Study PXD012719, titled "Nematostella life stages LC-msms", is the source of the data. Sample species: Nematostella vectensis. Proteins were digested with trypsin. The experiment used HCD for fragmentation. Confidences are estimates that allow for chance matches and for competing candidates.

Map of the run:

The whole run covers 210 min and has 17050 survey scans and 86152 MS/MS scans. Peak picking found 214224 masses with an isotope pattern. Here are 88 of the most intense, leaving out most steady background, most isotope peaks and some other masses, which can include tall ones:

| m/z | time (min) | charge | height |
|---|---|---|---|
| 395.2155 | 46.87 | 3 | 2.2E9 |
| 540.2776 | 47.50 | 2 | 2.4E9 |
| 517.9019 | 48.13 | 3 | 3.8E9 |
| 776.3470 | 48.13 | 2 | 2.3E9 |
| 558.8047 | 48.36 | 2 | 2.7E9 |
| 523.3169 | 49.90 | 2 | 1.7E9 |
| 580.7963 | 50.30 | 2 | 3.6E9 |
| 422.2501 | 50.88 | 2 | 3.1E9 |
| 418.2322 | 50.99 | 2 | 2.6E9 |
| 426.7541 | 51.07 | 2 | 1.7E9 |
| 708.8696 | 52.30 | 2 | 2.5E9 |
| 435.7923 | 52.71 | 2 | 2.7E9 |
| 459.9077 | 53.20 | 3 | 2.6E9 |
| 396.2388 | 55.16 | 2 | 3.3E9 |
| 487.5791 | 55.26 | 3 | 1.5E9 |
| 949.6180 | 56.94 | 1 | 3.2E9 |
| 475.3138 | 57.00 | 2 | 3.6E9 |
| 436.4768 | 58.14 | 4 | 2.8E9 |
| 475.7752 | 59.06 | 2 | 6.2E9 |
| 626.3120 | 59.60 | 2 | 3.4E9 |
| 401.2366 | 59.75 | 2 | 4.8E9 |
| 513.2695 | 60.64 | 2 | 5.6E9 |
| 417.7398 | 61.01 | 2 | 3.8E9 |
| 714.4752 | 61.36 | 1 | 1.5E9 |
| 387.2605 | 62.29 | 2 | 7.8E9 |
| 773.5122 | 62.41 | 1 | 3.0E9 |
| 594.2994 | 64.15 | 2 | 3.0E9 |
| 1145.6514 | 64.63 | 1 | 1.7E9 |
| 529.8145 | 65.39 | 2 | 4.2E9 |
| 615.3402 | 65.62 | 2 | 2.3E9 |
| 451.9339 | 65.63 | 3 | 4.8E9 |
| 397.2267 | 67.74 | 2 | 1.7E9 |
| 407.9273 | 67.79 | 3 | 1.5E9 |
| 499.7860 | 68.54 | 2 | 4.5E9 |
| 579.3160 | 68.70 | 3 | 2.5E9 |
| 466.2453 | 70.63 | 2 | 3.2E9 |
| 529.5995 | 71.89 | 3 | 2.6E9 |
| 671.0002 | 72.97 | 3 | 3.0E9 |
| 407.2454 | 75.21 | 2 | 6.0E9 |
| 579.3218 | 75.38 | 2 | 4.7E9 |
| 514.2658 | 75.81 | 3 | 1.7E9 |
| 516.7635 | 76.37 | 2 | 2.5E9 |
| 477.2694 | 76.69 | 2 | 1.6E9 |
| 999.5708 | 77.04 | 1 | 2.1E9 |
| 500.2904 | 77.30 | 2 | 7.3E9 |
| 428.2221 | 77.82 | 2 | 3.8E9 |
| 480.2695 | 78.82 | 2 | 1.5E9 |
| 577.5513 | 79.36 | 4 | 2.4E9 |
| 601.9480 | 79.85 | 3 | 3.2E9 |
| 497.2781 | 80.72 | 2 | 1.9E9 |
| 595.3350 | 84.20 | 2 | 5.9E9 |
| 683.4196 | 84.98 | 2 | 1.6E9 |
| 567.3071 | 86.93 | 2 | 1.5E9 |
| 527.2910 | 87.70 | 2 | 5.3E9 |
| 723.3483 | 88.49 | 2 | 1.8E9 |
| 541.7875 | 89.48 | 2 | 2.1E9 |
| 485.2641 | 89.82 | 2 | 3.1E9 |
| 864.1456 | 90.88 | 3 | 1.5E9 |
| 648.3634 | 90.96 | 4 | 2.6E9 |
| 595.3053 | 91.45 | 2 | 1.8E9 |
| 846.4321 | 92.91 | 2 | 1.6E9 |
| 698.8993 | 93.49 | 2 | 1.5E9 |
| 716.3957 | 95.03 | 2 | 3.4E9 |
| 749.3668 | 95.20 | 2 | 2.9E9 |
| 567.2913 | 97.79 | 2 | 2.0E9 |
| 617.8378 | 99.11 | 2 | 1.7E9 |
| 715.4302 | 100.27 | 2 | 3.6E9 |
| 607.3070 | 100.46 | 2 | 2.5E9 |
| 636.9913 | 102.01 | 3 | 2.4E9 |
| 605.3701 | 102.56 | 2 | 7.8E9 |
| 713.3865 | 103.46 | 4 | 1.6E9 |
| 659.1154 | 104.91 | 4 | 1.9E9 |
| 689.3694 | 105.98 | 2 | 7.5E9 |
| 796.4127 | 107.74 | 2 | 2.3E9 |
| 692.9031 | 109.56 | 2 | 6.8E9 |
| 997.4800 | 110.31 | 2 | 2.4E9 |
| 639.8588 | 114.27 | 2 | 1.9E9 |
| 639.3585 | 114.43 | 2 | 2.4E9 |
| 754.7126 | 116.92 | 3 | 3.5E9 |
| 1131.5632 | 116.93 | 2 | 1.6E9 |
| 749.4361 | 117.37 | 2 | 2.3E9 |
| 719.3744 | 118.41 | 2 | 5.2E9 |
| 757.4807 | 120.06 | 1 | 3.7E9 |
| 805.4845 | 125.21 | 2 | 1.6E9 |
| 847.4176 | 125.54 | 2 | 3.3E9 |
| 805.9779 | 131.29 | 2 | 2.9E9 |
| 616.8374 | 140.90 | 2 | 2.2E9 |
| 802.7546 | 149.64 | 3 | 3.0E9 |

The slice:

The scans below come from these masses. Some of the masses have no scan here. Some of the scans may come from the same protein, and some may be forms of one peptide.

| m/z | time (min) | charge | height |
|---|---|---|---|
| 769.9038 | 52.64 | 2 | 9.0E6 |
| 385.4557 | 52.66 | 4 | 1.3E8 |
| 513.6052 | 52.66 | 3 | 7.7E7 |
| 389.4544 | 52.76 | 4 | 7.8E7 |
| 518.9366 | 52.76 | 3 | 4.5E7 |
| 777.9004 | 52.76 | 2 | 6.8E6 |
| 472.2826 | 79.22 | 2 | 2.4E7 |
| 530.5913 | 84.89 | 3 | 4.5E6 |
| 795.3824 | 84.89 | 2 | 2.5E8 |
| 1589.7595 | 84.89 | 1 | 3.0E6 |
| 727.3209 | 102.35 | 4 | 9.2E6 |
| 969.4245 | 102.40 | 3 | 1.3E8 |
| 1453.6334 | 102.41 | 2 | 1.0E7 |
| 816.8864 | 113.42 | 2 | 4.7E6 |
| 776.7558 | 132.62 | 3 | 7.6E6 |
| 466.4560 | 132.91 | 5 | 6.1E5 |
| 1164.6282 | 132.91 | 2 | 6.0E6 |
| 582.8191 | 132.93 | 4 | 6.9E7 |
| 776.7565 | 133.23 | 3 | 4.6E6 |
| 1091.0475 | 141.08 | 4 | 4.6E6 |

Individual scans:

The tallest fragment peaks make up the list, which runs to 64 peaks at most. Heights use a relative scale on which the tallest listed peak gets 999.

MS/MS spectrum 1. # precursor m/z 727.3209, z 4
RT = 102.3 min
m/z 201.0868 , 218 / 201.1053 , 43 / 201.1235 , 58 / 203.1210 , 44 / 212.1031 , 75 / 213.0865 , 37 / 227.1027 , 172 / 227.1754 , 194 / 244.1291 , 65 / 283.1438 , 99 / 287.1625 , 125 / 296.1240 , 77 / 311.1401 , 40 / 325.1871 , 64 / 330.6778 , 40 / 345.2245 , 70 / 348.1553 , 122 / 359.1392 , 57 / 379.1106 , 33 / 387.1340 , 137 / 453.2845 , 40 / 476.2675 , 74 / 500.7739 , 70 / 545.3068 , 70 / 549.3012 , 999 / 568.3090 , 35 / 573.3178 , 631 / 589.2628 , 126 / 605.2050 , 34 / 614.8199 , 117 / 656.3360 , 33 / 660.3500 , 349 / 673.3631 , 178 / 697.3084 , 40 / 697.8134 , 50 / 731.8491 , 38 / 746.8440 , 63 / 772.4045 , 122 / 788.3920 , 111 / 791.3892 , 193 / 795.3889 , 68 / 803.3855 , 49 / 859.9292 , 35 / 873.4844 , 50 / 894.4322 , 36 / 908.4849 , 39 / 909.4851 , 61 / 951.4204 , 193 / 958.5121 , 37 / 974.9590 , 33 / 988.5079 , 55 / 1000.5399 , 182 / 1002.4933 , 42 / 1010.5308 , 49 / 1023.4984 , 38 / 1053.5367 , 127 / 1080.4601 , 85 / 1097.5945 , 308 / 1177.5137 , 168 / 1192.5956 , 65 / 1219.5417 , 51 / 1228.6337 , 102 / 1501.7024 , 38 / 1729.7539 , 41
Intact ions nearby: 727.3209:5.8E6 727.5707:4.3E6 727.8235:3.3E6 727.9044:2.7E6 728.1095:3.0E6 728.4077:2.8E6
Potential peptides:
1) AEFYGC[Carbamidomethyl]TEGFDKPNIPEC[Carbamidomethyl]MSPMGLR - confident, 99%
Protein: Uncharacterized protein (NEMVEDRAFT_v1g247592, A7SV43)
Peaks accounted for:
m/z 201.0868 , 218 <b2> / 201.1053 , 43 <?> / 201.1235 , 58 <?> / 203.1210 , 44 <?> / 212.1031 , 75 <?> / 213.0865 , 37 <?> / 227.1027 , 172 <?> / 227.1754 , 194 <?> / 244.1291 , 65 <?> / 283.1438 , 99 <?> / 287.1625 , 125 <y5 2+> / 296.1240 , 77 <?> / 311.1401 , 40 <?> / 325.1871 , 64 <internal PNI> / 330.6778 , 40 <y6 2+> / 345.2245 , 70 <y3> / 348.1553 , 122 <b3> / 359.1392 , 57 <?> / 379.1106 , 33 <internal C[Carbamidomethyl]MS> / 387.1340 , 137 <internal PEC[Carbamidomethyl]> / 453.2845 , 40 <internal KPNI> / 476.2675 , 74 <y4> / 500.7739 , 70 <?> / 545.3068 , 70 <?> / 549.3012 , 999 <?> / 568.3090 , 35 <?> / 573.3178 , 631 <y5> / 589.2628 , 126 <y10 2+> / 605.2050 , 34 <internal PEC[Carbamidomethyl]MS> / 614.8199 , 117 <?> / 656.3360 , 33 <?> / 660.3500 , 349 <y6> / 673.3631 , 178 <?> / 697.3084 , 40 <?> / 697.8134 , 50 <?> / 731.8491 , 38 <?> / 746.8440 , 63 <?> / 772.4045 , 122 <?> / 788.3920 , 111 <?> / 791.3892 , 193 <y7> / 795.3889 , 68 <?> / 803.3855 , 49 <?> / 859.9292 , 35 <?> / 873.4844 , 50 <?> / 894.4322 , 36 <?> / 908.4849 , 39 <?> / 909.4851 , 61 <?> / 951.4204 , 193 <y8> / 958.5121 , 37 <?> / 974.9590 , 33 <y17 2+> / 988.5079 , 55 <?> / 1000.5399 , 182 <?> / 1002.4933 , 42 <?> / 1010.5308 , 49 <?> / 1023.4984 , 38 <?> / 1053.5367 , 127 <?> / 1080.4601 , 85 <y9> / 1097.5945 , 308 <?> / 1177.5137 , 168 <y10> / 1192.5956 , 65 <?> / 1219.5417 , 51 <?> / 1228.6337 , 102 <?> / 1501.7024 , 38 <y13> / 1729.7539 , 41 <b15>

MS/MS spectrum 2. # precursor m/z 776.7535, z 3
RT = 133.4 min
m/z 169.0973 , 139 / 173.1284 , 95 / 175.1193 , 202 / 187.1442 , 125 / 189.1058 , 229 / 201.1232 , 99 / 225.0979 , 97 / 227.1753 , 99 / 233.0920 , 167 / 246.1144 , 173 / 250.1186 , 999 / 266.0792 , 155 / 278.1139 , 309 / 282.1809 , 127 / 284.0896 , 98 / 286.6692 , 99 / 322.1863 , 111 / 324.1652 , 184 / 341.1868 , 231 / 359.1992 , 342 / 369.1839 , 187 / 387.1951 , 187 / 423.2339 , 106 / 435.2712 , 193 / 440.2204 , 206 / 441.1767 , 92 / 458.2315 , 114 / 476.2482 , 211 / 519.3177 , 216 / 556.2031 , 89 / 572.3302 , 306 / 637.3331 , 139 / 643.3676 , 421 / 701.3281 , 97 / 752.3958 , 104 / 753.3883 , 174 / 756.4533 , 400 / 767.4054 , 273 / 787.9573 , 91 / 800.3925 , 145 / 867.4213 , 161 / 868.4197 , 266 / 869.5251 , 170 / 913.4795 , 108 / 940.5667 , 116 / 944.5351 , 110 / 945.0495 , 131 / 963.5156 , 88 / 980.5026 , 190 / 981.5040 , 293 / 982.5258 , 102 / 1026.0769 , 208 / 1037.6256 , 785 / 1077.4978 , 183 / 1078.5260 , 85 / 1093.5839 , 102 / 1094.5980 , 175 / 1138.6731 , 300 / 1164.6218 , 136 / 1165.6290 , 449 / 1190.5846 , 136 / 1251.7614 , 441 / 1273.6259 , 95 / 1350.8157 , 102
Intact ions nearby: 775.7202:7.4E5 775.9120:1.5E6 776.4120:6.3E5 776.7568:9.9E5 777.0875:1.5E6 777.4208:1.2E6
Potential peptides:
1) NYYDVVSHVITPAIIAHFIR - confident, 99%
Protein: Uncharacterized protein (NEMVEDRAFT_v1g247592, A7SV43)
Peaks accounted for:
m/z 169.0973 , 139 <internal PA> / 173.1284 , 95 <?> / 175.1193 , 202 <y1> / 187.1442 , 125 <?> / 189.1058 , 229 <?> / 201.1232 , 99 <?> / 225.0979 , 97 <internal SH> / 227.1753 , 99 <internal II> / 233.0920 , 167 <?> / 246.1144 , 173 <?> / 250.1186 , 999 <a2> / 266.0792 , 155 <?> / 278.1139 , 309 <b2> / 282.1809 , 127 <internal PAI> / 284.0896 , 98 <?> / 286.6692 , 99 <y4 2+> / 322.1863 , 111 <y5 2+> / 324.1652 , 184 <internal VSH> / 341.1868 , 231 <?> / 359.1992 , 342 <?> / 369.1839 , 187 <?> / 387.1951 , 187 <?> / 423.2339 , 106 <internal VVSH> / 435.2712 , 193 <y3> / 440.2204 , 206 <?> / 441.1767 , 92 <b3> / 458.2315 , 114 <?> / 476.2482 , 211 <?> / 519.3177 , 216 <y9 2+> / 556.2031 , 89 <b4> / 572.3302 , 306 <y4> / 637.3331 , 139 <?> / 643.3676 , 421 <y5> / 701.3281 , 97 <?> / 752.3958 , 104 <?> / 753.3883 , 174 <?> / 756.4533 , 400 <y6> / 767.4054 , 273 <?> / 787.9573 , 91 <y14 2+> / 800.3925 , 145 <?> / 867.4213 , 161 <?> / 868.4197 , 266 <?> / 869.5251 , 170 <y7> / 913.4795 , 108 <?> / 940.5667 , 116 <y8> / 944.5351 , 110 <y17 2+> / 945.0495 , 131 <?> / 963.5156 , 88 <?> / 980.5026 , 190 <?> / 981.5040 , 293 <?> / 982.5258 , 102 <?> / 1026.0769 , 208 <y18 2+> / 1037.6256 , 785 <y9> / 1077.4978 , 183 <b9> / 1078.5260 , 85 <?> / 1093.5839 , 102 <?> / 1094.5980 , 175 <?> / 1138.6731 , 300 <y10> / 1164.6218 , 136 <precursor 2+> / 1165.6290 , 449 <?> / 1190.5846 , 136 <b10> / 1251.7614 , 441 <y11> / 1273.6259 , 95 <b11-H2O> / 1350.8157 , 102 <y12>

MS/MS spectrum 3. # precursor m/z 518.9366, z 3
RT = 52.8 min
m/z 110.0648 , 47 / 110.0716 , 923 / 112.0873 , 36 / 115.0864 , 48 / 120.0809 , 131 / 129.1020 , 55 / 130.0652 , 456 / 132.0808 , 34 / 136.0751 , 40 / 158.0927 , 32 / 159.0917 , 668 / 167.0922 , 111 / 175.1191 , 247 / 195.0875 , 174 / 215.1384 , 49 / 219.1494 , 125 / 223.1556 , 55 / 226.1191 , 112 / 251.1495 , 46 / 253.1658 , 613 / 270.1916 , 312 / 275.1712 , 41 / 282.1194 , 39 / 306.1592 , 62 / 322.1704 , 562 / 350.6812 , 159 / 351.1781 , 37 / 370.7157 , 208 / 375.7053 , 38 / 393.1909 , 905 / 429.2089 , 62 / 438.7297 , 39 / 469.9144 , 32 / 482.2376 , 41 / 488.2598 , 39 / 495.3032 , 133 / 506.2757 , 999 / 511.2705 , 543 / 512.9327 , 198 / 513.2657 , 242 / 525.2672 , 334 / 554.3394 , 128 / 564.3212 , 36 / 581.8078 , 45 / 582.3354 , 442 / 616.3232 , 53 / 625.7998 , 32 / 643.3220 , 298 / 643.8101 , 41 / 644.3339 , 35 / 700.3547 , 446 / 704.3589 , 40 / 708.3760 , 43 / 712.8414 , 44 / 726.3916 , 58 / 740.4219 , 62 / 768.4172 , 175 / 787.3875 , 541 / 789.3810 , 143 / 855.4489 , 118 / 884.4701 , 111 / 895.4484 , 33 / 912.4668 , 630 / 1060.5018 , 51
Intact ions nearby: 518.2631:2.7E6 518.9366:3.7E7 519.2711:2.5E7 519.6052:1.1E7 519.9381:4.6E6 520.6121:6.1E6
Potential peptides:
1) IRPQSWSGHIAM[Oxidation]R - confident, 99%
Protein: Uncharacterized protein (NEMVEDRAFT_v1g247592, A7SV43)
Peaks accounted for:
m/z 110.0648 , 47 <?> / 110.0716 , 923 <Imm-H> / 112.0873 , 36 <Imm-R-NH3> / 115.0864 , 48 <?> / 120.0809 , 131 <?> / 129.1020 , 55 <?> / 130.0652 , 456 <?> / 132.0808 , 34 <?> / 136.0751 , 40 <?> / 158.0927 , 32 <y1-NH3> / 159.0917 , 668 <Imm-W> / 167.0922 , 111 <internal GH-CO> / 175.1191 , 247 <y1> / 195.0875 , 174 <internal GH> / 215.1384 , 49 <?> / 219.1494 , 125 <?> / 223.1556 , 55 <internal HI-CO> / 226.1191 , 112 <internal PQ> / 251.1495 , 46 <internal HI> / 253.1658 , 613 <b2-NH3> / 270.1916 , 312 <b2> / 275.1712 , 41 <?> / 282.1194 , 39 <internal SGH> / 306.1592 , 62 <?> / 322.1704 , 562 <y5 2+> / 350.6812 , 159 <y6 2+> / 351.1781 , 37 <?> / 370.7157 , 208 <?> / 375.7053 , 38 <b6-H2O 2+> / 393.1909 , 905 <y3> / 429.2089 , 62 <y11 3+> / 438.7297 , 39 <?> / 469.9144 , 32 <?> / 482.2376 , 41 <?> / 488.2598 , 39 <?> / 495.3032 , 133 <b4> / 506.2757 , 999 <y4> / 511.2705 , 543 <?> / 512.9327 , 198 <precursor-H2O 3+> / 513.2657 , 242 <precursor-NH3 3+> / 525.2672 , 334 <b9 2+> / 554.3394 , 128 <a5> / 564.3212 , 36 <b5-H2O> / 581.8078 , 45 <b10 2+> / 582.3354 , 442 <b5> / 616.3232 , 53 <?> / 625.7998 , 32 <?> / 643.3220 , 298 <?> / 643.8101 , 41 <?> / 644.3339 , 35 <?> / 700.3547 , 446 <y6> / 704.3589 , 40 <?> / 708.3760 , 43 <?> / 712.8414 , 44 <y12-NH3 2+> / 726.3916 , 58 <?> / 740.4219 , 62 <a6> / 768.4172 , 175 <b6> / 787.3875 , 541 <y7> / 789.3810 , 143 <?> / 855.4489 , 118 <b7> / 884.4701 , 111 <a8> / 895.4484 , 33 <b8-NH3> / 912.4668 , 630 <b8> / 1060.5018 , 51 <y9>

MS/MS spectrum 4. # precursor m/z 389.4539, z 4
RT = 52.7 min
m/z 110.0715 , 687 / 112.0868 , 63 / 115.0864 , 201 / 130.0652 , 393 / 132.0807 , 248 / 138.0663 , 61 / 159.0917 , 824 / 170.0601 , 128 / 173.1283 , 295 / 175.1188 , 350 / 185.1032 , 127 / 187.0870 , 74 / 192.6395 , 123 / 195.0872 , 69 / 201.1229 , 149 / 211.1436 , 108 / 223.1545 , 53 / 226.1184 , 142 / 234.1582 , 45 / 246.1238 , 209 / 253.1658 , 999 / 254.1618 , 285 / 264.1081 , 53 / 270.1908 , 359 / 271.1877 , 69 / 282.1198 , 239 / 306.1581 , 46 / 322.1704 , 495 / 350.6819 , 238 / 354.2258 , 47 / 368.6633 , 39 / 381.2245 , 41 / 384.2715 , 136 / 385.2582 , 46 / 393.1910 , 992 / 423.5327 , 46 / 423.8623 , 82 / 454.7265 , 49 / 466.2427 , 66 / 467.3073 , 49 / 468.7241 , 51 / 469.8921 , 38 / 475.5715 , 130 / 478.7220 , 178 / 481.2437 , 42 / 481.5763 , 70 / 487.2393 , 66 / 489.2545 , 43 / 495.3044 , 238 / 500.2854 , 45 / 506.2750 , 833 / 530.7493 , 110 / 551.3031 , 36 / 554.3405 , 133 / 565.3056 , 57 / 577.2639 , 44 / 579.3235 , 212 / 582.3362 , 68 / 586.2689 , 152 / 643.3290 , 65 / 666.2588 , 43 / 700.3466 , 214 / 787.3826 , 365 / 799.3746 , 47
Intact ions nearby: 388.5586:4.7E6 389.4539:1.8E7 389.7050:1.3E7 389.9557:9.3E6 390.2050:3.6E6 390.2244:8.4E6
Same neutral mass as scan 3, in a different charge state and at about the same time. Shared peaks include scan 3's b5, y1, y3, y4, y5 2+, y6, y6 2+ and y7.
Potential peptides:
1) IRPQSWSGHIAM[Oxidation]R - confident, 99%
Protein: Uncharacterized protein (NEMVEDRAFT_v1g247592, A7SV43)
Peaks accounted for:
m/z 110.0715 , 687 <Imm-H> / 112.0868 , 63 <Imm-R-NH3> / 115.0864 , 201 <?> / 130.0652 , 393 <?> / 132.0807 , 248 <?> / 138.0663 , 61 <?> / 159.0917 , 824 <Imm-W> / 170.0601 , 128 <?> / 173.1283 , 295 <?> / 175.1188 , 350 <y1> / 185.1032 , 127 <?> / 187.0870 , 74 <?> / 192.6395 , 123 <?> / 195.0872 , 69 <internal GH> / 201.1229 , 149 <?> / 211.1436 , 108 <?> / 223.1545 , 53 <?> / 226.1184 , 142 <internal PQ> / 234.1582 , 45 <?> / 246.1238 , 209 <?> / 253.1658 , 999 <b2-NH3> / 254.1618 , 285 <internal RP> / 264.1081 , 53 <internal SGH-H2O> / 270.1908 , 359 <b2> / 271.1877 , 69 <?> / 282.1198 , 239 <internal SGH> / 306.1581 , 46 <?> / 322.1704 , 495 <y5 2+> / 350.6819 , 238 <y6 2+> / 354.2258 , 47 <?> / 368.6633 , 39 <?> / 381.2245 , 41 <?> / 384.2715 , 136 <?> / 385.2582 , 46 <?> / 393.1910 , 992 <y3> / 423.5327 , 46 <?> / 423.8623 , 82 <?> / 454.7265 , 49 <?> / 466.2427 , 66 <?> / 467.3073 , 49 <a4> / 468.7241 , 51 <?> / 469.8921 , 38 <?> / 475.5715 , 130 <?> / 478.7220 , 178 <y8-NH3 2+> / 481.2437 , 42 <y12 3+> / 481.5763 , 70 <y12 3+ 13C> / 487.2393 , 66 <y8 2+> / 489.2545 , 43 <y4-NH3> / 495.3044 , 238 <b4> / 500.2854 , 45 <?> / 506.2750 , 833 <y4> / 530.7493 , 110 <y9 2+> / 551.3031 , 36 <?> / 554.3405 , 133 <a5> / 565.3056 , 57 <b5-NH3> / 577.2639 , 44 <?> / 579.3235 , 212 <?> / 582.3362 , 68 <b5> / 586.2689 , 152 <y10-NH3 2+> / 643.3290 , 65 <y5> / 666.2588 , 43 <?> / 700.3466 , 214 <y6> / 787.3826 , 365 <y7> / 799.3746 , 47 <?>

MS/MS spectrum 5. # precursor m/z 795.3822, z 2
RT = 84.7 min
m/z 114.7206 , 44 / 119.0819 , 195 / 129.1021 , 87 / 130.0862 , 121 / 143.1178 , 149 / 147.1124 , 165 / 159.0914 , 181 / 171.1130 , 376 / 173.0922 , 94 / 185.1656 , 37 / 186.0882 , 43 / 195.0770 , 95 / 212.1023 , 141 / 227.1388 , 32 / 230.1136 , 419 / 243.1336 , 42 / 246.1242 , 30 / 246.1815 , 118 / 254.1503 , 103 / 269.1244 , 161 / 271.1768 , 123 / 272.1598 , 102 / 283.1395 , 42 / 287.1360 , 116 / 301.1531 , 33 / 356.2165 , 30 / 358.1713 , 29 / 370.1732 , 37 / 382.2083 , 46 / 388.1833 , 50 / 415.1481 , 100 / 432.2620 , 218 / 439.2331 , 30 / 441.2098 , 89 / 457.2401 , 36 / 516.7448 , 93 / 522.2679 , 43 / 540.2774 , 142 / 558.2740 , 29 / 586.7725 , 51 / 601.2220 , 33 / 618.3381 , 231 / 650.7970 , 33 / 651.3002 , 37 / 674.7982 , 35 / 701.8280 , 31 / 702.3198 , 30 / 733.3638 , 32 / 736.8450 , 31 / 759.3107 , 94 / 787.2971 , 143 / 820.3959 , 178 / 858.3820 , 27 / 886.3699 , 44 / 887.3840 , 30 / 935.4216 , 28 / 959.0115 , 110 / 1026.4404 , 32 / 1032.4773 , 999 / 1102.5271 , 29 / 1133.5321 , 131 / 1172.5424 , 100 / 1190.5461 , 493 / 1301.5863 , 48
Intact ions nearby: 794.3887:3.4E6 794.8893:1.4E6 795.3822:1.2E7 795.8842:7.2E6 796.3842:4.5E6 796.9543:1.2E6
Potential peptides:
1) VATQGTPDSDWWVK - confident, 99%
Protein: Uncharacterized protein (NEMVEDRAFT_v1g247592, A7SV43)
Peaks accounted for:
m/z 114.7206 , 44 <?> / 119.0819 , 195 <?> / 129.1021 , 87 <y1-H2O> / 130.0862 , 121 <y1-NH3> / 143.1178 , 149 <a2> / 147.1124 , 165 <y1> / 159.0914 , 181 <Imm-W> / 171.1130 , 376 <b2> / 173.0922 , 94 <internal AT> / 185.1656 , 37 <?> / 186.0882 , 43 <internal QG> / 195.0770 , 95 <?> / 212.1023 , 141 <internal TQ-H2O> / 227.1388 , 32 <?> / 230.1136 , 419 <internal TQ> / 243.1336 , 42 <?> / 246.1242 , 30 <?> / 246.1815 , 118 <y2> / 254.1503 , 103 <b3-H2O> / 269.1244 , 161 <internal TQG-H2O> / 271.1768 , 123 <?> / 272.1598 , 102 <b3> / 283.1395 , 42 <?> / 287.1360 , 116 <internal TQG> / 301.1531 , 33 <?> / 356.2165 , 30 <?> / 358.1713 , 29 <internal ATQG> / 370.1732 , 37 <?> / 382.2083 , 46 <b4-H2O> / 388.1833 , 50 <internal TQGT> / 415.1481 , 100 <internal PDSD> / 432.2620 , 218 <y3> / 439.2331 , 30 <b5-H2O> / 441.2098 , 89 <?> / 457.2401 , 36 <b5> / 516.7448 , 93 <y8 2+> / 522.2679 , 43 <?> / 540.2774 , 142 <b6-H2O> / 558.2740 , 29 <?> / 586.7725 , 51 <y10-H2O 2+> / 601.2220 , 33 <internal PDSDW> / 618.3381 , 231 <y4> / 650.7970 , 33 <y11-H2O 2+> / 651.3002 , 37 <y11-NH3 2+> / 674.7982 , 35 <?> / 701.8280 , 31 <?> / 702.3198 , 30 <?> / 733.3638 , 32 <y5> / 736.8450 , 31 <y13-H2O 2+> / 759.3107 , 94 <?> / 787.2971 , 143 <?> / 820.3959 , 178 <y6> / 858.3820 , 27 <?> / 886.3699 , 44 <?> / 887.3840 , 30 <?> / 935.4216 , 28 <y7> / 959.0115 , 110 <?> / 1026.4404 , 32 <?> / 1032.4773 , 999 <y8> / 1102.5271 , 29 <?> / 1133.5321 , 131 <y9> / 1172.5424 , 100 <y10-H2O> / 1190.5461 , 493 <y10> / 1301.5863 , 48 <y11-NH3>

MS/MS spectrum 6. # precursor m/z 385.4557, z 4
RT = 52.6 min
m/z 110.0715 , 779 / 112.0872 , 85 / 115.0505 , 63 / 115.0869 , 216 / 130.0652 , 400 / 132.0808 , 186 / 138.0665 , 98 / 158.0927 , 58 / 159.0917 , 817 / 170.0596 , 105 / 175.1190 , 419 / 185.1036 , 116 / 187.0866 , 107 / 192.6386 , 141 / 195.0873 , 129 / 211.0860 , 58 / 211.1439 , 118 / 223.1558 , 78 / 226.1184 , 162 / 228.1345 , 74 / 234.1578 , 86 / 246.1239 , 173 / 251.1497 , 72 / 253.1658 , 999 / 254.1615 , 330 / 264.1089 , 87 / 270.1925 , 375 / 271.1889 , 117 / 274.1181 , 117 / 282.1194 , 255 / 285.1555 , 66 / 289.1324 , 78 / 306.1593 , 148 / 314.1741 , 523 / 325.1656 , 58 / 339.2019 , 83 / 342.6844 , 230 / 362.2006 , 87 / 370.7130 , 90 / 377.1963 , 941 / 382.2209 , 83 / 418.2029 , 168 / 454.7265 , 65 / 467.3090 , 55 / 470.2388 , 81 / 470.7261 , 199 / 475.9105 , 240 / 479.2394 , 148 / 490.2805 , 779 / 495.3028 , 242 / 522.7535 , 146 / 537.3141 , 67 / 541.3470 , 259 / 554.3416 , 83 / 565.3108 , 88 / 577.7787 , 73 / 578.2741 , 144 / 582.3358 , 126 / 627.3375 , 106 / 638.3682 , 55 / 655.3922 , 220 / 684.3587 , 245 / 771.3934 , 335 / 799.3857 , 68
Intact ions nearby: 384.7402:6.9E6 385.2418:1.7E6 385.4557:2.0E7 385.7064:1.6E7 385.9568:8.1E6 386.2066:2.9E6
Compared with scan 4, this peptide measures about 15.99 Da lighter. Shared peaks include scan 4's b2, b4, b5 and y1. Shifted by that mass, divided by the ion's charge: that scan's y3 to 377.1963, y4 to 490.2805, y5 to 627.3375, y5 2+ to 314.1741, y6 to 684.3587.
Potential peptides:
1) IRPQSWSGHIAMR - confident, 99%
Protein: Uncharacterized protein (NEMVEDRAFT_v1g247592, A7SV43)
Peaks accounted for:
m/z 110.0715 , 779 <Imm-H> / 112.0872 , 85 <Imm-R-NH3> / 115.0505 , 63 <?> / 115.0869 , 216 <?> / 130.0652 , 400 <?> / 132.0808 , 186 <?> / 138.0665 , 98 <?> / 158.0927 , 58 <y1-NH3> / 159.0917 , 817 <Imm-W> / 170.0596 , 105 <?> / 175.1190 , 419 <y1> / 185.1036 , 116 <?> / 187.0866 , 107 <?> / 192.6386 , 141 <?> / 195.0873 , 129 <internal GH> / 211.0860 , 58 <?> / 211.1439 , 118 <?> / 223.1558 , 78 <internal HI-CO> / 226.1184 , 162 <internal PQ> / 228.1345 , 74 <?> / 234.1578 , 86 <?> / 246.1239 , 173 <internal SW-CO> / 251.1497 , 72 <internal HI> / 253.1658 , 999 <b2-NH3> / 254.1615 , 330 <internal RP> / 264.1089 , 87 <internal SGH-H2O> / 270.1925 , 375 <b2> / 271.1889 , 117 <?> / 274.1181 , 117 <internal SW> / 282.1194 , 255 <internal SGH> / 285.1555 , 66 <?> / 289.1324 , 78 <y2-NH3> / 306.1593 , 148 <y2> / 314.1741 , 523 <y5 2+> / 325.1656 , 58 <?> / 339.2019 , 83 <?> / 342.6844 , 230 <y6 2+> / 362.2006 , 87 <?> / 370.7130 , 90 <?> / 377.1963 , 941 <y3> / 382.2209 , 83 <internal RPQ> / 418.2029 , 168 <?> / 454.7265 , 65 <?> / 467.3090 , 55 <a4> / 470.2388 , 81 <y8-H2O 2+> / 470.7261 , 199 <y8-NH3 2+> / 475.9105 , 240 <y12 3+> / 479.2394 , 148 <y8 2+> / 490.2805 , 779 <y4> / 495.3028 , 242 <b4> / 522.7535 , 146 <y9 2+> / 537.3141 , 67 <?> / 541.3470 , 259 <?> / 554.3416 , 83 <a5> / 565.3108 , 88 <b5-NH3> / 577.7787 , 73 <y10-H2O 2+> / 578.2741 , 144 <y10-NH3 2+> / 582.3358 , 126 <b5> / 627.3375 , 106 <y5> / 638.3682 , 55 <?> / 655.3922 , 220 <?> / 684.3587 , 245 <y6> / 771.3934 , 335 <y7> / 799.3857 , 68 <?>

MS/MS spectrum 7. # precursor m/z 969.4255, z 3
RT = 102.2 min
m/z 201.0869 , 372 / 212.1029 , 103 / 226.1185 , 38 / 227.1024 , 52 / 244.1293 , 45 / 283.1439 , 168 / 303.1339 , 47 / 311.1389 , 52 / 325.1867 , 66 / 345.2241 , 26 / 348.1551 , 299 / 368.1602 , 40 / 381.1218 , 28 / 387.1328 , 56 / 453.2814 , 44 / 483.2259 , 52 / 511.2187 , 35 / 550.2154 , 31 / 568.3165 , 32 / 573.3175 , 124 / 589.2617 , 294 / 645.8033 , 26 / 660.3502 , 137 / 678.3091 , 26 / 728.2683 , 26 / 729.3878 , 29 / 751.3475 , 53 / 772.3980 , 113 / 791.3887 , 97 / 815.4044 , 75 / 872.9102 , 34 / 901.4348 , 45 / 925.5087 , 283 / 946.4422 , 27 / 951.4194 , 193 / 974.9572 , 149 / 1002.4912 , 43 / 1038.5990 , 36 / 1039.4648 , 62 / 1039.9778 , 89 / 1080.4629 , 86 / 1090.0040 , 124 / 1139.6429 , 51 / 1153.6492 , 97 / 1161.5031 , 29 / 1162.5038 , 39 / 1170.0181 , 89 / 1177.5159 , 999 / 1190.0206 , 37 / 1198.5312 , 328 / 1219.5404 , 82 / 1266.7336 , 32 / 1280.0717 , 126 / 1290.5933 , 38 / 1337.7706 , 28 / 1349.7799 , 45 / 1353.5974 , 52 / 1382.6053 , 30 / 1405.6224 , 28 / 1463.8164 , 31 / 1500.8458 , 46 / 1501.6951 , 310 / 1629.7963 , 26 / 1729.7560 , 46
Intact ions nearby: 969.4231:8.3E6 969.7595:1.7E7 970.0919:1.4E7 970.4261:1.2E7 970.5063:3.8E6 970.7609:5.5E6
Same neutral mass as scan 1, in a different charge state and at about the same time. Recurring here: that scan's y6, y7, y8, y9, y10, y10 2+, y13 and y17 2+.
Potential peptides:
1) AEFYGC[Carbamidomethyl]TEGFDKPNIPEC[Carbamidomethyl]MSPMGLR - confident, 99%
Protein: Uncharacterized protein (NEMVEDRAFT_v1g247592, A7SV43)
Peaks accounted for:
m/z 201.0869 , 372 <b2> / 212.1029 , 103 <internal PN> / 226.1185 , 38 <?> / 227.1024 , 52 <internal PE> / 244.1293 , 45 <internal DK> / 283.1439 , 168 <internal FY-CO> / 303.1339 , 47 <?> / 311.1389 , 52 <internal FY> / 325.1867 , 66 <internal PNI> / 345.2241 , 26 <y3> / 348.1551 , 299 <b3> / 368.1602 , 40 <internal FYG> / 381.1218 , 28 <internal YGC[Carbamidomethyl]> / 387.1328 , 56 <internal PEC[Carbamidomethyl]> / 453.2814 , 44 <internal KPNI> / 483.2259 , 52 <a4> / 511.2187 , 35 <b4> / 550.2154 , 31 <?> / 568.3165 , 32 <?> / 573.3175 , 124 <y5> / 589.2617 , 294 <y10 2+> / 645.8033 , 26 <y11 2+> / 660.3502 , 137 <y6> / 678.3091 , 26 <?> / 728.2683 , 26 <b6> / 729.3878 , 29 <?> / 751.3475 , 53 <y13 2+> / 772.3980 , 113 <?> / 791.3887 , 97 <y7> / 815.4044 , 75 <y14 2+> / 872.9102 , 34 <y15 2+> / 901.4348 , 45 <?> / 925.5087 , 283 <?> / 946.4422 , 27 <y16 2+> / 951.4194 , 193 <y8> / 974.9572 , 149 <y17 2+> / 1002.4912 , 43 <?> / 1038.5990 , 36 <?> / 1039.4648 , 62 <?> / 1039.9778 , 89 <?> / 1080.4629 , 86 <y9> / 1090.0040 , 124 <y19 2+> / 1139.6429 , 51 <?> / 1153.6492 , 97 <?> / 1161.5031 , 29 <y20-NH3 2+> / 1162.5038 , 39 <?> / 1170.0181 , 89 <y20 2+> / 1177.5159 , 999 <y10> / 1190.0206 , 37 <y21-NH3 2+> / 1198.5312 , 328 <y21 2+> / 1219.5404 , 82 <?> / 1266.7336 , 32 <?> / 1280.0717 , 126 <y22 2+> / 1290.5933 , 38 <y11> / 1337.7706 , 28 <?> / 1349.7799 , 45 <?> / 1353.5974 , 52 <y23 2+> / 1382.6053 , 30 <?> / 1405.6224 , 28 <?> / 1463.8164 , 31 <?> / 1500.8458 , 46 <?> / 1501.6951 , 310 <y13> / 1629.7963 , 26 <y14> / 1729.7560 , 46 <b15>
Likely co-fragmented peptide: C[Carbamidomethyl]VDTGGPITIPVGPETLGR, charge 2, m/z 970.00; its peaks: 729.3878 [y7], 925.5087 [y9], 1038.5990 [y10], 1139.6429 [y11], 1349.7799 [y13], 1463.8164 [y15]

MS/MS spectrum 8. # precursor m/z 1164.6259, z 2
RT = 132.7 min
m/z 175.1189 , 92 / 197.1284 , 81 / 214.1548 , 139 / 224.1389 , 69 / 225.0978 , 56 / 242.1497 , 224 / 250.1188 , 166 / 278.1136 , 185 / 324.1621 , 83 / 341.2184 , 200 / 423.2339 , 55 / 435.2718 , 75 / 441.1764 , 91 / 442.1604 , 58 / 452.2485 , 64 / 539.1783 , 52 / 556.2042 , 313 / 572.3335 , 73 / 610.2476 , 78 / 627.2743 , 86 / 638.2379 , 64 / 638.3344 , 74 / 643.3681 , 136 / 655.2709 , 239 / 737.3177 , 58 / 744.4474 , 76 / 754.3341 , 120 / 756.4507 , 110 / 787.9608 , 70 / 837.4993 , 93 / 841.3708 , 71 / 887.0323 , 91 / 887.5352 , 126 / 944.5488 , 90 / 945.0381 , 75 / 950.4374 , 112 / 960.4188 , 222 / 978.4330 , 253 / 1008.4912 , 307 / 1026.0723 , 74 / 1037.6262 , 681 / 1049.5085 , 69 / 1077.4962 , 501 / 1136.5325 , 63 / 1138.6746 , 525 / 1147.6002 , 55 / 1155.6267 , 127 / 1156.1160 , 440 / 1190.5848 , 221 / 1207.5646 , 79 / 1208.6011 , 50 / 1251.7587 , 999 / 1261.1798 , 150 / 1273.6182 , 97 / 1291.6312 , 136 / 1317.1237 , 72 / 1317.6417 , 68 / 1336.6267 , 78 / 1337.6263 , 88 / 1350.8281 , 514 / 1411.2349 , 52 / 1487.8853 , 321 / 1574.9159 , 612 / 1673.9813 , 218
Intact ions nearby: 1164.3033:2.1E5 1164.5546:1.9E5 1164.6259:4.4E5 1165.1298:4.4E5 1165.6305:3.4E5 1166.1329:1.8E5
The same neutral mass as scan 2, in a different charge state. The peaks in common include that scan's y6, y9, y10, y11, y12, y14 2+, y17 2+ and y18 2+.
Potential peptides:
1) NYYDVVSHVITPAIIAHFIR - confident, 99%
Protein: Uncharacterized protein (NEMVEDRAFT_v1g247592, A7SV43)
Peaks accounted for:
m/z 175.1189 , 92 <y1> / 197.1284 , 81 <?> / 214.1548 , 139 <?> / 224.1389 , 69 <?> / 225.0978 , 56 <internal SH> / 242.1497 , 224 <?> / 250.1188 , 166 <a2> / 278.1136 , 185 <b2> / 324.1621 , 83 <?> / 341.2184 , 200 <?> / 423.2339 , 55 <internal VVSH> / 435.2718 , 75 <y3> / 441.1764 , 91 <b3> / 442.1604 , 58 <internal YYD> / 452.2485 , 64 <?> / 539.1783 , 52 <b4-NH3> / 556.2042 , 313 <b4> / 572.3335 , 73 <y4> / 610.2476 , 78 <?> / 627.2743 , 86 <a5> / 638.2379 , 64 <?> / 638.3344 , 74 <?> / 643.3681 , 136 <y5> / 655.2709 , 239 <b5> / 737.3177 , 58 <b6-NH3> / 744.4474 , 76 <y13 2+> / 754.3341 , 120 <b6> / 756.4507 , 110 <y6> / 787.9608 , 70 <y14 2+> / 837.4993 , 93 <y15 2+> / 841.3708 , 71 <b7> / 887.0323 , 91 <y16 2+> / 887.5352 , 126 <y16 2+ 13C> / 944.5488 , 90 <y17 2+> / 945.0381 , 75 <?> / 950.4374 , 112 <a8> / 960.4188 , 222 <b8-H2O> / 978.4330 , 253 <b8> / 1008.4912 , 307 <?> / 1026.0723 , 74 <y18 2+> / 1037.6262 , 681 <y9> / 1049.5085 , 69 <a9> / 1077.4962 , 501 <b9> / 1136.5325 , 63 <?> / 1138.6746 , 525 <y10> / 1147.6002 , 55 <?> / 1155.6267 , 127 <precursor-H2O 2+> / 1156.1160 , 440 <precursor-NH3 2+> / 1190.5848 , 221 <b10> / 1207.5646 , 79 <?> / 1208.6011 , 50 <?> / 1251.7587 , 999 <y11> / 1261.1798 , 150 <?> / 1273.6182 , 97 <b11-H2O> / 1291.6312 , 136 <b11> / 1317.1237 , 72 <?> / 1317.6417 , 68 <?> / 1336.6267 , 78 <?> / 1337.6263 , 88 <?> / 1350.8281 , 514 <y12> / 1411.2349 , 52 <?> / 1487.8853 , 321 <y13> / 1574.9159 , 612 <y14> / 1673.9813 , 218 <y15>

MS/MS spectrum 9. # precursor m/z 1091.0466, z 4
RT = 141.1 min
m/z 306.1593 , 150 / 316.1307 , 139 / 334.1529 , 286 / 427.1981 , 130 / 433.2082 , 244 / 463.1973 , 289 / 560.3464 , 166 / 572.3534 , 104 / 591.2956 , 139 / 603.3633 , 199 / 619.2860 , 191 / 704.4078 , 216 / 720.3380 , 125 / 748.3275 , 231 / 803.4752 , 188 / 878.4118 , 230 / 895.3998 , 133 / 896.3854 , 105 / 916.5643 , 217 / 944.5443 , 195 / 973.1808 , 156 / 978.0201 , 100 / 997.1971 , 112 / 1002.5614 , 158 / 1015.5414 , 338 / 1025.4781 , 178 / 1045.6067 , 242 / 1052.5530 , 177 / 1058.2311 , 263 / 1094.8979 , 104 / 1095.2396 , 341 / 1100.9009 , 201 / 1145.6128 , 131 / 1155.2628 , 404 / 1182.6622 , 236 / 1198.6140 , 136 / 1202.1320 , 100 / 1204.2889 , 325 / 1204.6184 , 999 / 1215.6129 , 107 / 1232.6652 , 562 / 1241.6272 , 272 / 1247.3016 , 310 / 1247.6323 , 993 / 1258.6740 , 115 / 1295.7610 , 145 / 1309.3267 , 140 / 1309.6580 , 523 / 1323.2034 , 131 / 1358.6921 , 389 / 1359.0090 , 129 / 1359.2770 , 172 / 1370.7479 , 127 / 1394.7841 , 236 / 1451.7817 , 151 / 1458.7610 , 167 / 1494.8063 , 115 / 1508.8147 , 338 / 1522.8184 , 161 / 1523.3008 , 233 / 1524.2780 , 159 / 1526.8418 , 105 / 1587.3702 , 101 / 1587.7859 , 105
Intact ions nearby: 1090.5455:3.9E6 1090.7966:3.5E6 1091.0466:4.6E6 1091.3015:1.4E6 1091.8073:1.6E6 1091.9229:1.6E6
Potential peptides:
1) DGIFWEFYQQGASIAELNGNDDRHTVVLHELVTPIFAR with an M+3 precursor - fairly confident, 90%
Protein: Uncharacterized protein (NEMVEDRAFT_v1g247592, A7SV43)
Peaks accounted for:
m/z 306.1593 , 150 <?> / 316.1307 , 139 <?> / 334.1529 , 286 <?> / 427.1981 , 130 <?> / 433.2082 , 244 <b4> / 463.1973 , 289 <internal FWE> / 560.3464 , 166 <?> / 572.3534 , 104 <?> / 591.2956 , 139 <a5> / 603.3633 , 199 <y5> / 619.2860 , 191 <b5> / 704.4078 , 216 <y6> / 720.3380 , 125 <a6> / 748.3275 , 231 <b6> / 803.4752 , 188 <y7> / 878.4118 , 230 <?> / 895.3998 , 133 <b7> / 896.3854 , 105 <?> / 916.5643 , 217 <y8> / 944.5443 , 195 <y16 2+> / 973.1808 , 156 <?> / 978.0201 , 100 <?> / 997.1971 , 112 <?> / 1002.5614 , 158 <?> / 1015.5414 , 338 <y28 3+> / 1025.4781 , 178 <?> / 1045.6067 , 242 <y9> / 1052.5530 , 177 <?> / 1058.2311 , 263 <y29 3+> / 1094.8979 , 104 <?> / 1095.2396 , 341 <?> / 1100.9009 , 201 <y30 3+> / 1145.6128 , 131 <?> / 1155.2628 , 404 <y31 3+> / 1182.6622 , 236 <y10> / 1198.6140 , 136 <?> / 1202.1320 , 100 <y21 2+> / 1204.2889 , 325 <y32 3+> / 1204.6184 , 999 <y32 3+ 13C> / 1215.6129 , 107 <?> / 1232.6652 , 562 <?> / 1241.6272 , 272 <?> / 1247.3016 , 310 <y33 3+> / 1247.6323 , 993 <y33 3+ 13C> / 1258.6740 , 115 <y22 2+> / 1295.7610 , 145 <y11> / 1309.3267 , 140 <y34 3+> / 1309.6580 , 523 <y34 3+ 13C> / 1323.2034 , 131 <y23 2+> / 1358.6921 , 389 <y24 2+> / 1359.0090 , 129 <?> / 1359.2770 , 172 <?> / 1370.7479 , 127 <?> / 1394.7841 , 236 <?> / 1451.7817 , 151 <?> / 1458.7610 , 167 <y26 2+> / 1494.8063 , 115 <?> / 1508.8147 , 338 <?> / 1522.8184 , 161 <y28 2+> / 1523.3008 , 233 <?> / 1524.2780 , 159 <?> / 1526.8418 , 105 <?> / 1587.3702 , 101 <?> / 1587.7859 , 105 <?>

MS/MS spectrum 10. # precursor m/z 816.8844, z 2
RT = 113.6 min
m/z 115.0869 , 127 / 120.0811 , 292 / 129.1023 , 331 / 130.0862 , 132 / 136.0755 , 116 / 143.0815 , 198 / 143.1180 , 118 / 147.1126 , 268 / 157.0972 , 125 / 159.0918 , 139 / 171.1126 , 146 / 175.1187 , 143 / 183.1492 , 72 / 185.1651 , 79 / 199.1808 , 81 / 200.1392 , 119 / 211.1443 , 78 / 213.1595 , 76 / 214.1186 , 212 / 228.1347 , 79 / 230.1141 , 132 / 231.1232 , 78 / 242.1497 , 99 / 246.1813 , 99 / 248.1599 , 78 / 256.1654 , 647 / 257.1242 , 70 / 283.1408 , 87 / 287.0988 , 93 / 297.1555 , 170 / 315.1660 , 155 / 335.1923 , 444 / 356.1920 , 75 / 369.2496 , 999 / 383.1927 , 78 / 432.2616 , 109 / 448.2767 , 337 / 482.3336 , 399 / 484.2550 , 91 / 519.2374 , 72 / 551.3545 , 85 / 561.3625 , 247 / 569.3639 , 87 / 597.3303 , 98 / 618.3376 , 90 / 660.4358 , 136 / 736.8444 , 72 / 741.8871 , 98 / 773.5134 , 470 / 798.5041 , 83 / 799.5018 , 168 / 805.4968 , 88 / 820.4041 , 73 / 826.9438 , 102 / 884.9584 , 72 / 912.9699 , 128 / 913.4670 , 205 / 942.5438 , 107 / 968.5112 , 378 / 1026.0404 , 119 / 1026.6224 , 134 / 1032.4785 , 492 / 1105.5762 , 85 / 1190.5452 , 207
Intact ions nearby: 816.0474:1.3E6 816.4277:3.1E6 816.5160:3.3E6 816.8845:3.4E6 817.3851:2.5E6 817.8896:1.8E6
Relative to scan 5, this peptide measures about 43.00 Da heavier. Recurring here: scan 5's y1, y2, y3, y4, y6, y8 and y10. Shifted by that mass: that scan's b2 to 214.1186, b3 to 315.1660.
Potential peptides:
1) [Carbamyl]-VATQGTPDSDWWVK - fairly confident, 85%
2) something else - doubtful, 15%
Protein: Uncharacterized protein (NEMVEDRAFT_v1g247592, A7SV43)
Peaks accounted for:
m/z 115.0869 , 127 <a1> / 120.0811 , 292 <?> / 129.1023 , 331 <y1-H2O> / 130.0862 , 132 <y1-NH3> / 136.0755 , 116 <?> / 143.0815 , 198 <b1> / 143.1180 , 118 <?> / 147.1126 , 268 <y1> / 157.0972 , 125 <?> / 159.0918 , 139 <Imm-W> / 171.1126 , 146 <?> / 175.1187 , 143 <?> / 183.1492 , 72 <?> / 185.1651 , 79 <?> / 199.1808 , 81 <?> / 200.1392 , 119 <?> / 211.1443 , 78 <?> / 213.1595 , 76 <?> / 214.1186 , 212 <b2> / 228.1347 , 79 <?> / 230.1141 , 132 <?> / 231.1232 , 78 <?> / 242.1497 , 99 <?> / 246.1813 , 99 <y2> / 248.1599 , 78 <?> / 256.1654 , 647 <?> / 257.1242 , 70 <?> / 283.1408 , 87 <?> / 287.0988 , 93 <?> / 297.1555 , 170 <b3-H2O> / 315.1660 , 155 <b3> / 335.1923 , 444 <?> / 356.1920 , 75 <?> / 369.2496 , 999 <?> / 383.1927 , 78 <?> / 432.2616 , 109 <y3> / 448.2767 , 337 <?> / 482.3336 , 399 <?> / 484.2550 , 91 <?> / 519.2374 , 72 <?> / 551.3545 , 85 <?> / 561.3625 , 247 <?> / 569.3639 , 87 <?> / 597.3303 , 98 <?> / 618.3376 , 90 <y4> / 660.4358 , 136 <?> / 736.8444 , 72 <y13-H2O 2+> / 741.8871 , 98 <?> / 773.5134 , 470 <?> / 798.5041 , 83 <?> / 799.5018 , 168 <?> / 805.4968 , 88 <?> / 820.4041 , 73 <y6> / 826.9438 , 102 <?> / 884.9584 , 72 <?> / 912.9699 , 128 <?> / 913.4670 , 205 <?> / 942.5438 , 107 <?> / 968.5112 , 378 <?> / 1026.0404 , 119 <?> / 1026.6224 , 134 <?> / 1032.4785 , 492 <y8> / 1105.5762 , 85 <?> / 1190.5452 , 207 <y10>

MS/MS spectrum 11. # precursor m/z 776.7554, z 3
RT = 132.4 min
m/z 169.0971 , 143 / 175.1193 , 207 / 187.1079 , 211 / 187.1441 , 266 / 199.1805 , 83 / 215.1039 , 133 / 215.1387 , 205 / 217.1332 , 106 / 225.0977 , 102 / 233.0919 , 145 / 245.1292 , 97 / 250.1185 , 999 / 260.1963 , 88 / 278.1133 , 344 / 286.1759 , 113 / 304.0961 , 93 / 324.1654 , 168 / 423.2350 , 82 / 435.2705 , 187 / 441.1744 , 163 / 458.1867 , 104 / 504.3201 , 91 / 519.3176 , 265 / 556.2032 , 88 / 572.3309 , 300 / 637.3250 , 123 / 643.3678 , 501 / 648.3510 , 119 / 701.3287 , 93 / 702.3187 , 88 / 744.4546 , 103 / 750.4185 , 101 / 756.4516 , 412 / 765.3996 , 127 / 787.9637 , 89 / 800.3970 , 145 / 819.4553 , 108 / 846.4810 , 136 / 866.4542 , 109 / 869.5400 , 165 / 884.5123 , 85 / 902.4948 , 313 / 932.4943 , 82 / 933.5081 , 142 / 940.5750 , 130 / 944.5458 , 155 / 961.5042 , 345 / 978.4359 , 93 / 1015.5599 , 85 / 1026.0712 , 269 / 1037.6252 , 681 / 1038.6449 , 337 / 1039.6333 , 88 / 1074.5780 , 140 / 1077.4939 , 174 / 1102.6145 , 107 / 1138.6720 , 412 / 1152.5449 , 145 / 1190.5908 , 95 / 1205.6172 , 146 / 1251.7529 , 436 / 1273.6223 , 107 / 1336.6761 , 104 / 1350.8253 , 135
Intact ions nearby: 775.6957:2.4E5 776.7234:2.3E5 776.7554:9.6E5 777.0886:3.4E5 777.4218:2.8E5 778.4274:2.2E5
Same precursor as scan 2. Recurring here: that scan's y9, y9 2+, y10, y11, y12, y14 2+, y17 2+ and y18 2+.
Potential peptides:
1) NYYDVVSHVITPAIIAHFIR - confident, 99%
Protein: Uncharacterized protein (NEMVEDRAFT_v1g247592, A7SV43)
Peaks accounted for:
m/z 169.0971 , 143 <internal PA> / 175.1193 , 207 <y1> / 187.1079 , 211 <internal VS> / 187.1441 , 266 <internal IT-CO> / 199.1805 , 83 <?> / 215.1039 , 133 <internal DV> / 215.1387 , 205 <internal IT> / 217.1332 , 106 <?> / 225.0977 , 102 <internal SH> / 233.0919 , 145 <?> / 245.1292 , 97 <?> / 250.1185 , 999 <a2> / 260.1963 , 88 <?> / 278.1133 , 344 <b2> / 286.1759 , 113 <internal VVS> / 304.0961 , 93 <?> / 324.1654 , 168 <internal VSH> / 423.2350 , 82 <internal VVSH> / 435.2705 , 187 <y3> / 441.1744 , 163 <b3> / 458.1867 , 104 <?> / 504.3201 , 91 <?> / 519.3176 , 265 <y9 2+> / 556.2032 , 88 <b4> / 572.3309 , 300 <y4> / 637.3250 , 123 <?> / 643.3678 , 501 <y5> / 648.3510 , 119 <?> / 701.3287 , 93 <?> / 702.3187 , 88 <?> / 744.4546 , 103 <y13 2+> / 750.4185 , 101 <?> / 756.4516 , 412 <y6> / 765.3996 , 127 <?> / 787.9637 , 89 <y14 2+> / 800.3970 , 145 <?> / 819.4553 , 108 <?> / 846.4810 , 136 <?> / 866.4542 , 109 <?> / 869.5400 , 165 <y7> / 884.5123 , 85 <?> / 902.4948 , 313 <?> / 932.4943 , 82 <?> / 933.5081 , 142 <?> / 940.5750 , 130 <y8> / 944.5458 , 155 <y17 2+> / 961.5042 , 345 <?> / 978.4359 , 93 <b8> / 1015.5599 , 85 <?> / 1026.0712 , 269 <y18 2+> / 1037.6252 , 681 <y9> / 1038.6449 , 337 <?> / 1039.6333 , 88 <?> / 1074.5780 , 140 <?> / 1077.4939 , 174 <b9> / 1102.6145 , 107 <?> / 1138.6720 , 412 <y10> / 1152.5449 , 145 <?> / 1190.5908 , 95 <b10> / 1205.6172 , 146 <?> / 1251.7529 , 436 <y11> / 1273.6223 , 107 <b11-H2O> / 1336.6761 , 104 <?> / 1350.8253 , 135 <y12>

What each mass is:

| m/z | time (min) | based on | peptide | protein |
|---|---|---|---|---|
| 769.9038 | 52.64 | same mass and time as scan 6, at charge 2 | IRPQSWSGHIAMR | Uncharacterized protein (A7SV43) |
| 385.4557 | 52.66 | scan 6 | IRPQSWSGHIAMR | Uncharacterized protein (A7SV43) |
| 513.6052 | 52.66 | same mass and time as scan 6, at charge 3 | IRPQSWSGHIAMR | Uncharacterized protein (A7SV43) |
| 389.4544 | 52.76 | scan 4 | IRPQSWSGHIAM[Oxidation]R | Uncharacterized protein (A7SV43) |
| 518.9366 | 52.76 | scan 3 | IRPQSWSGHIAM[Oxidation]R | Uncharacterized protein (A7SV43) |
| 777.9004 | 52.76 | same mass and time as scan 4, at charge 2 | IRPQSWSGHIAM[Oxidation]R | Uncharacterized protein (A7SV43) |
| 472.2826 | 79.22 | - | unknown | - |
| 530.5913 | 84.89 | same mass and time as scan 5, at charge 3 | VATQGTPDSDWWVK | Uncharacterized protein (A7SV43) |
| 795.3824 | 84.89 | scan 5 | VATQGTPDSDWWVK | Uncharacterized protein (A7SV43) |
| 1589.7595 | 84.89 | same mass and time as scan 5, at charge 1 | VATQGTPDSDWWVK | Uncharacterized protein (A7SV43) |
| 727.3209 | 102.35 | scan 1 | AEFYGC[Carbamidomethyl]TEGFDKPNIPEC[Carbamidomethyl]MSPMGLR | Uncharacterized protein (A7SV43) |
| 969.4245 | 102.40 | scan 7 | AEFYGC[Carbamidomethyl]TEGFDKPNIPEC[Carbamidomethyl]MSPMGLR | Uncharacterized protein (A7SV43) |
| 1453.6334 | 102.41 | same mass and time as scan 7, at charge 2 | AEFYGC[Carbamidomethyl]TEGFDKPNIPEC[Carbamidomethyl]MSPMGLR | Uncharacterized protein (A7SV43) |
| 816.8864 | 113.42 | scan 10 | [Carbamyl]-VATQGTPDSDWWVK | Uncharacterized protein (A7SV43) |
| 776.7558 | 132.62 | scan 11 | NYYDVVSHVITPAIIAHFIR | Uncharacterized protein (A7SV43) |
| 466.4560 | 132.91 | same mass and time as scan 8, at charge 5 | NYYDVVSHVITPAIIAHFIR | Uncharacterized protein (A7SV43) |
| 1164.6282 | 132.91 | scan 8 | NYYDVVSHVITPAIIAHFIR | Uncharacterized protein (A7SV43) |
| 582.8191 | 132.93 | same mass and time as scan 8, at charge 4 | NYYDVVSHVITPAIIAHFIR | Uncharacterized protein (A7SV43) |
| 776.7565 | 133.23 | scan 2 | NYYDVVSHVITPAIIAHFIR | Uncharacterized protein (A7SV43) |
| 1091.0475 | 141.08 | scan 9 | DGIFWEFYQQGASIAELNGNDDRHTVVLHELVTPIFAR with an M+3 precursor | Uncharacterized protein (A7SV43) |

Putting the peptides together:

- Scans 1, 2, 3, 4, 5, 6, 7, 8, 9, 10 and 11: 5 peptides of Uncharacterized protein (NEMVEDRAFT_v1g247592, A7SV43). These scans cover residues 441-498, 560-573 and 582-619 of its 1323 residues.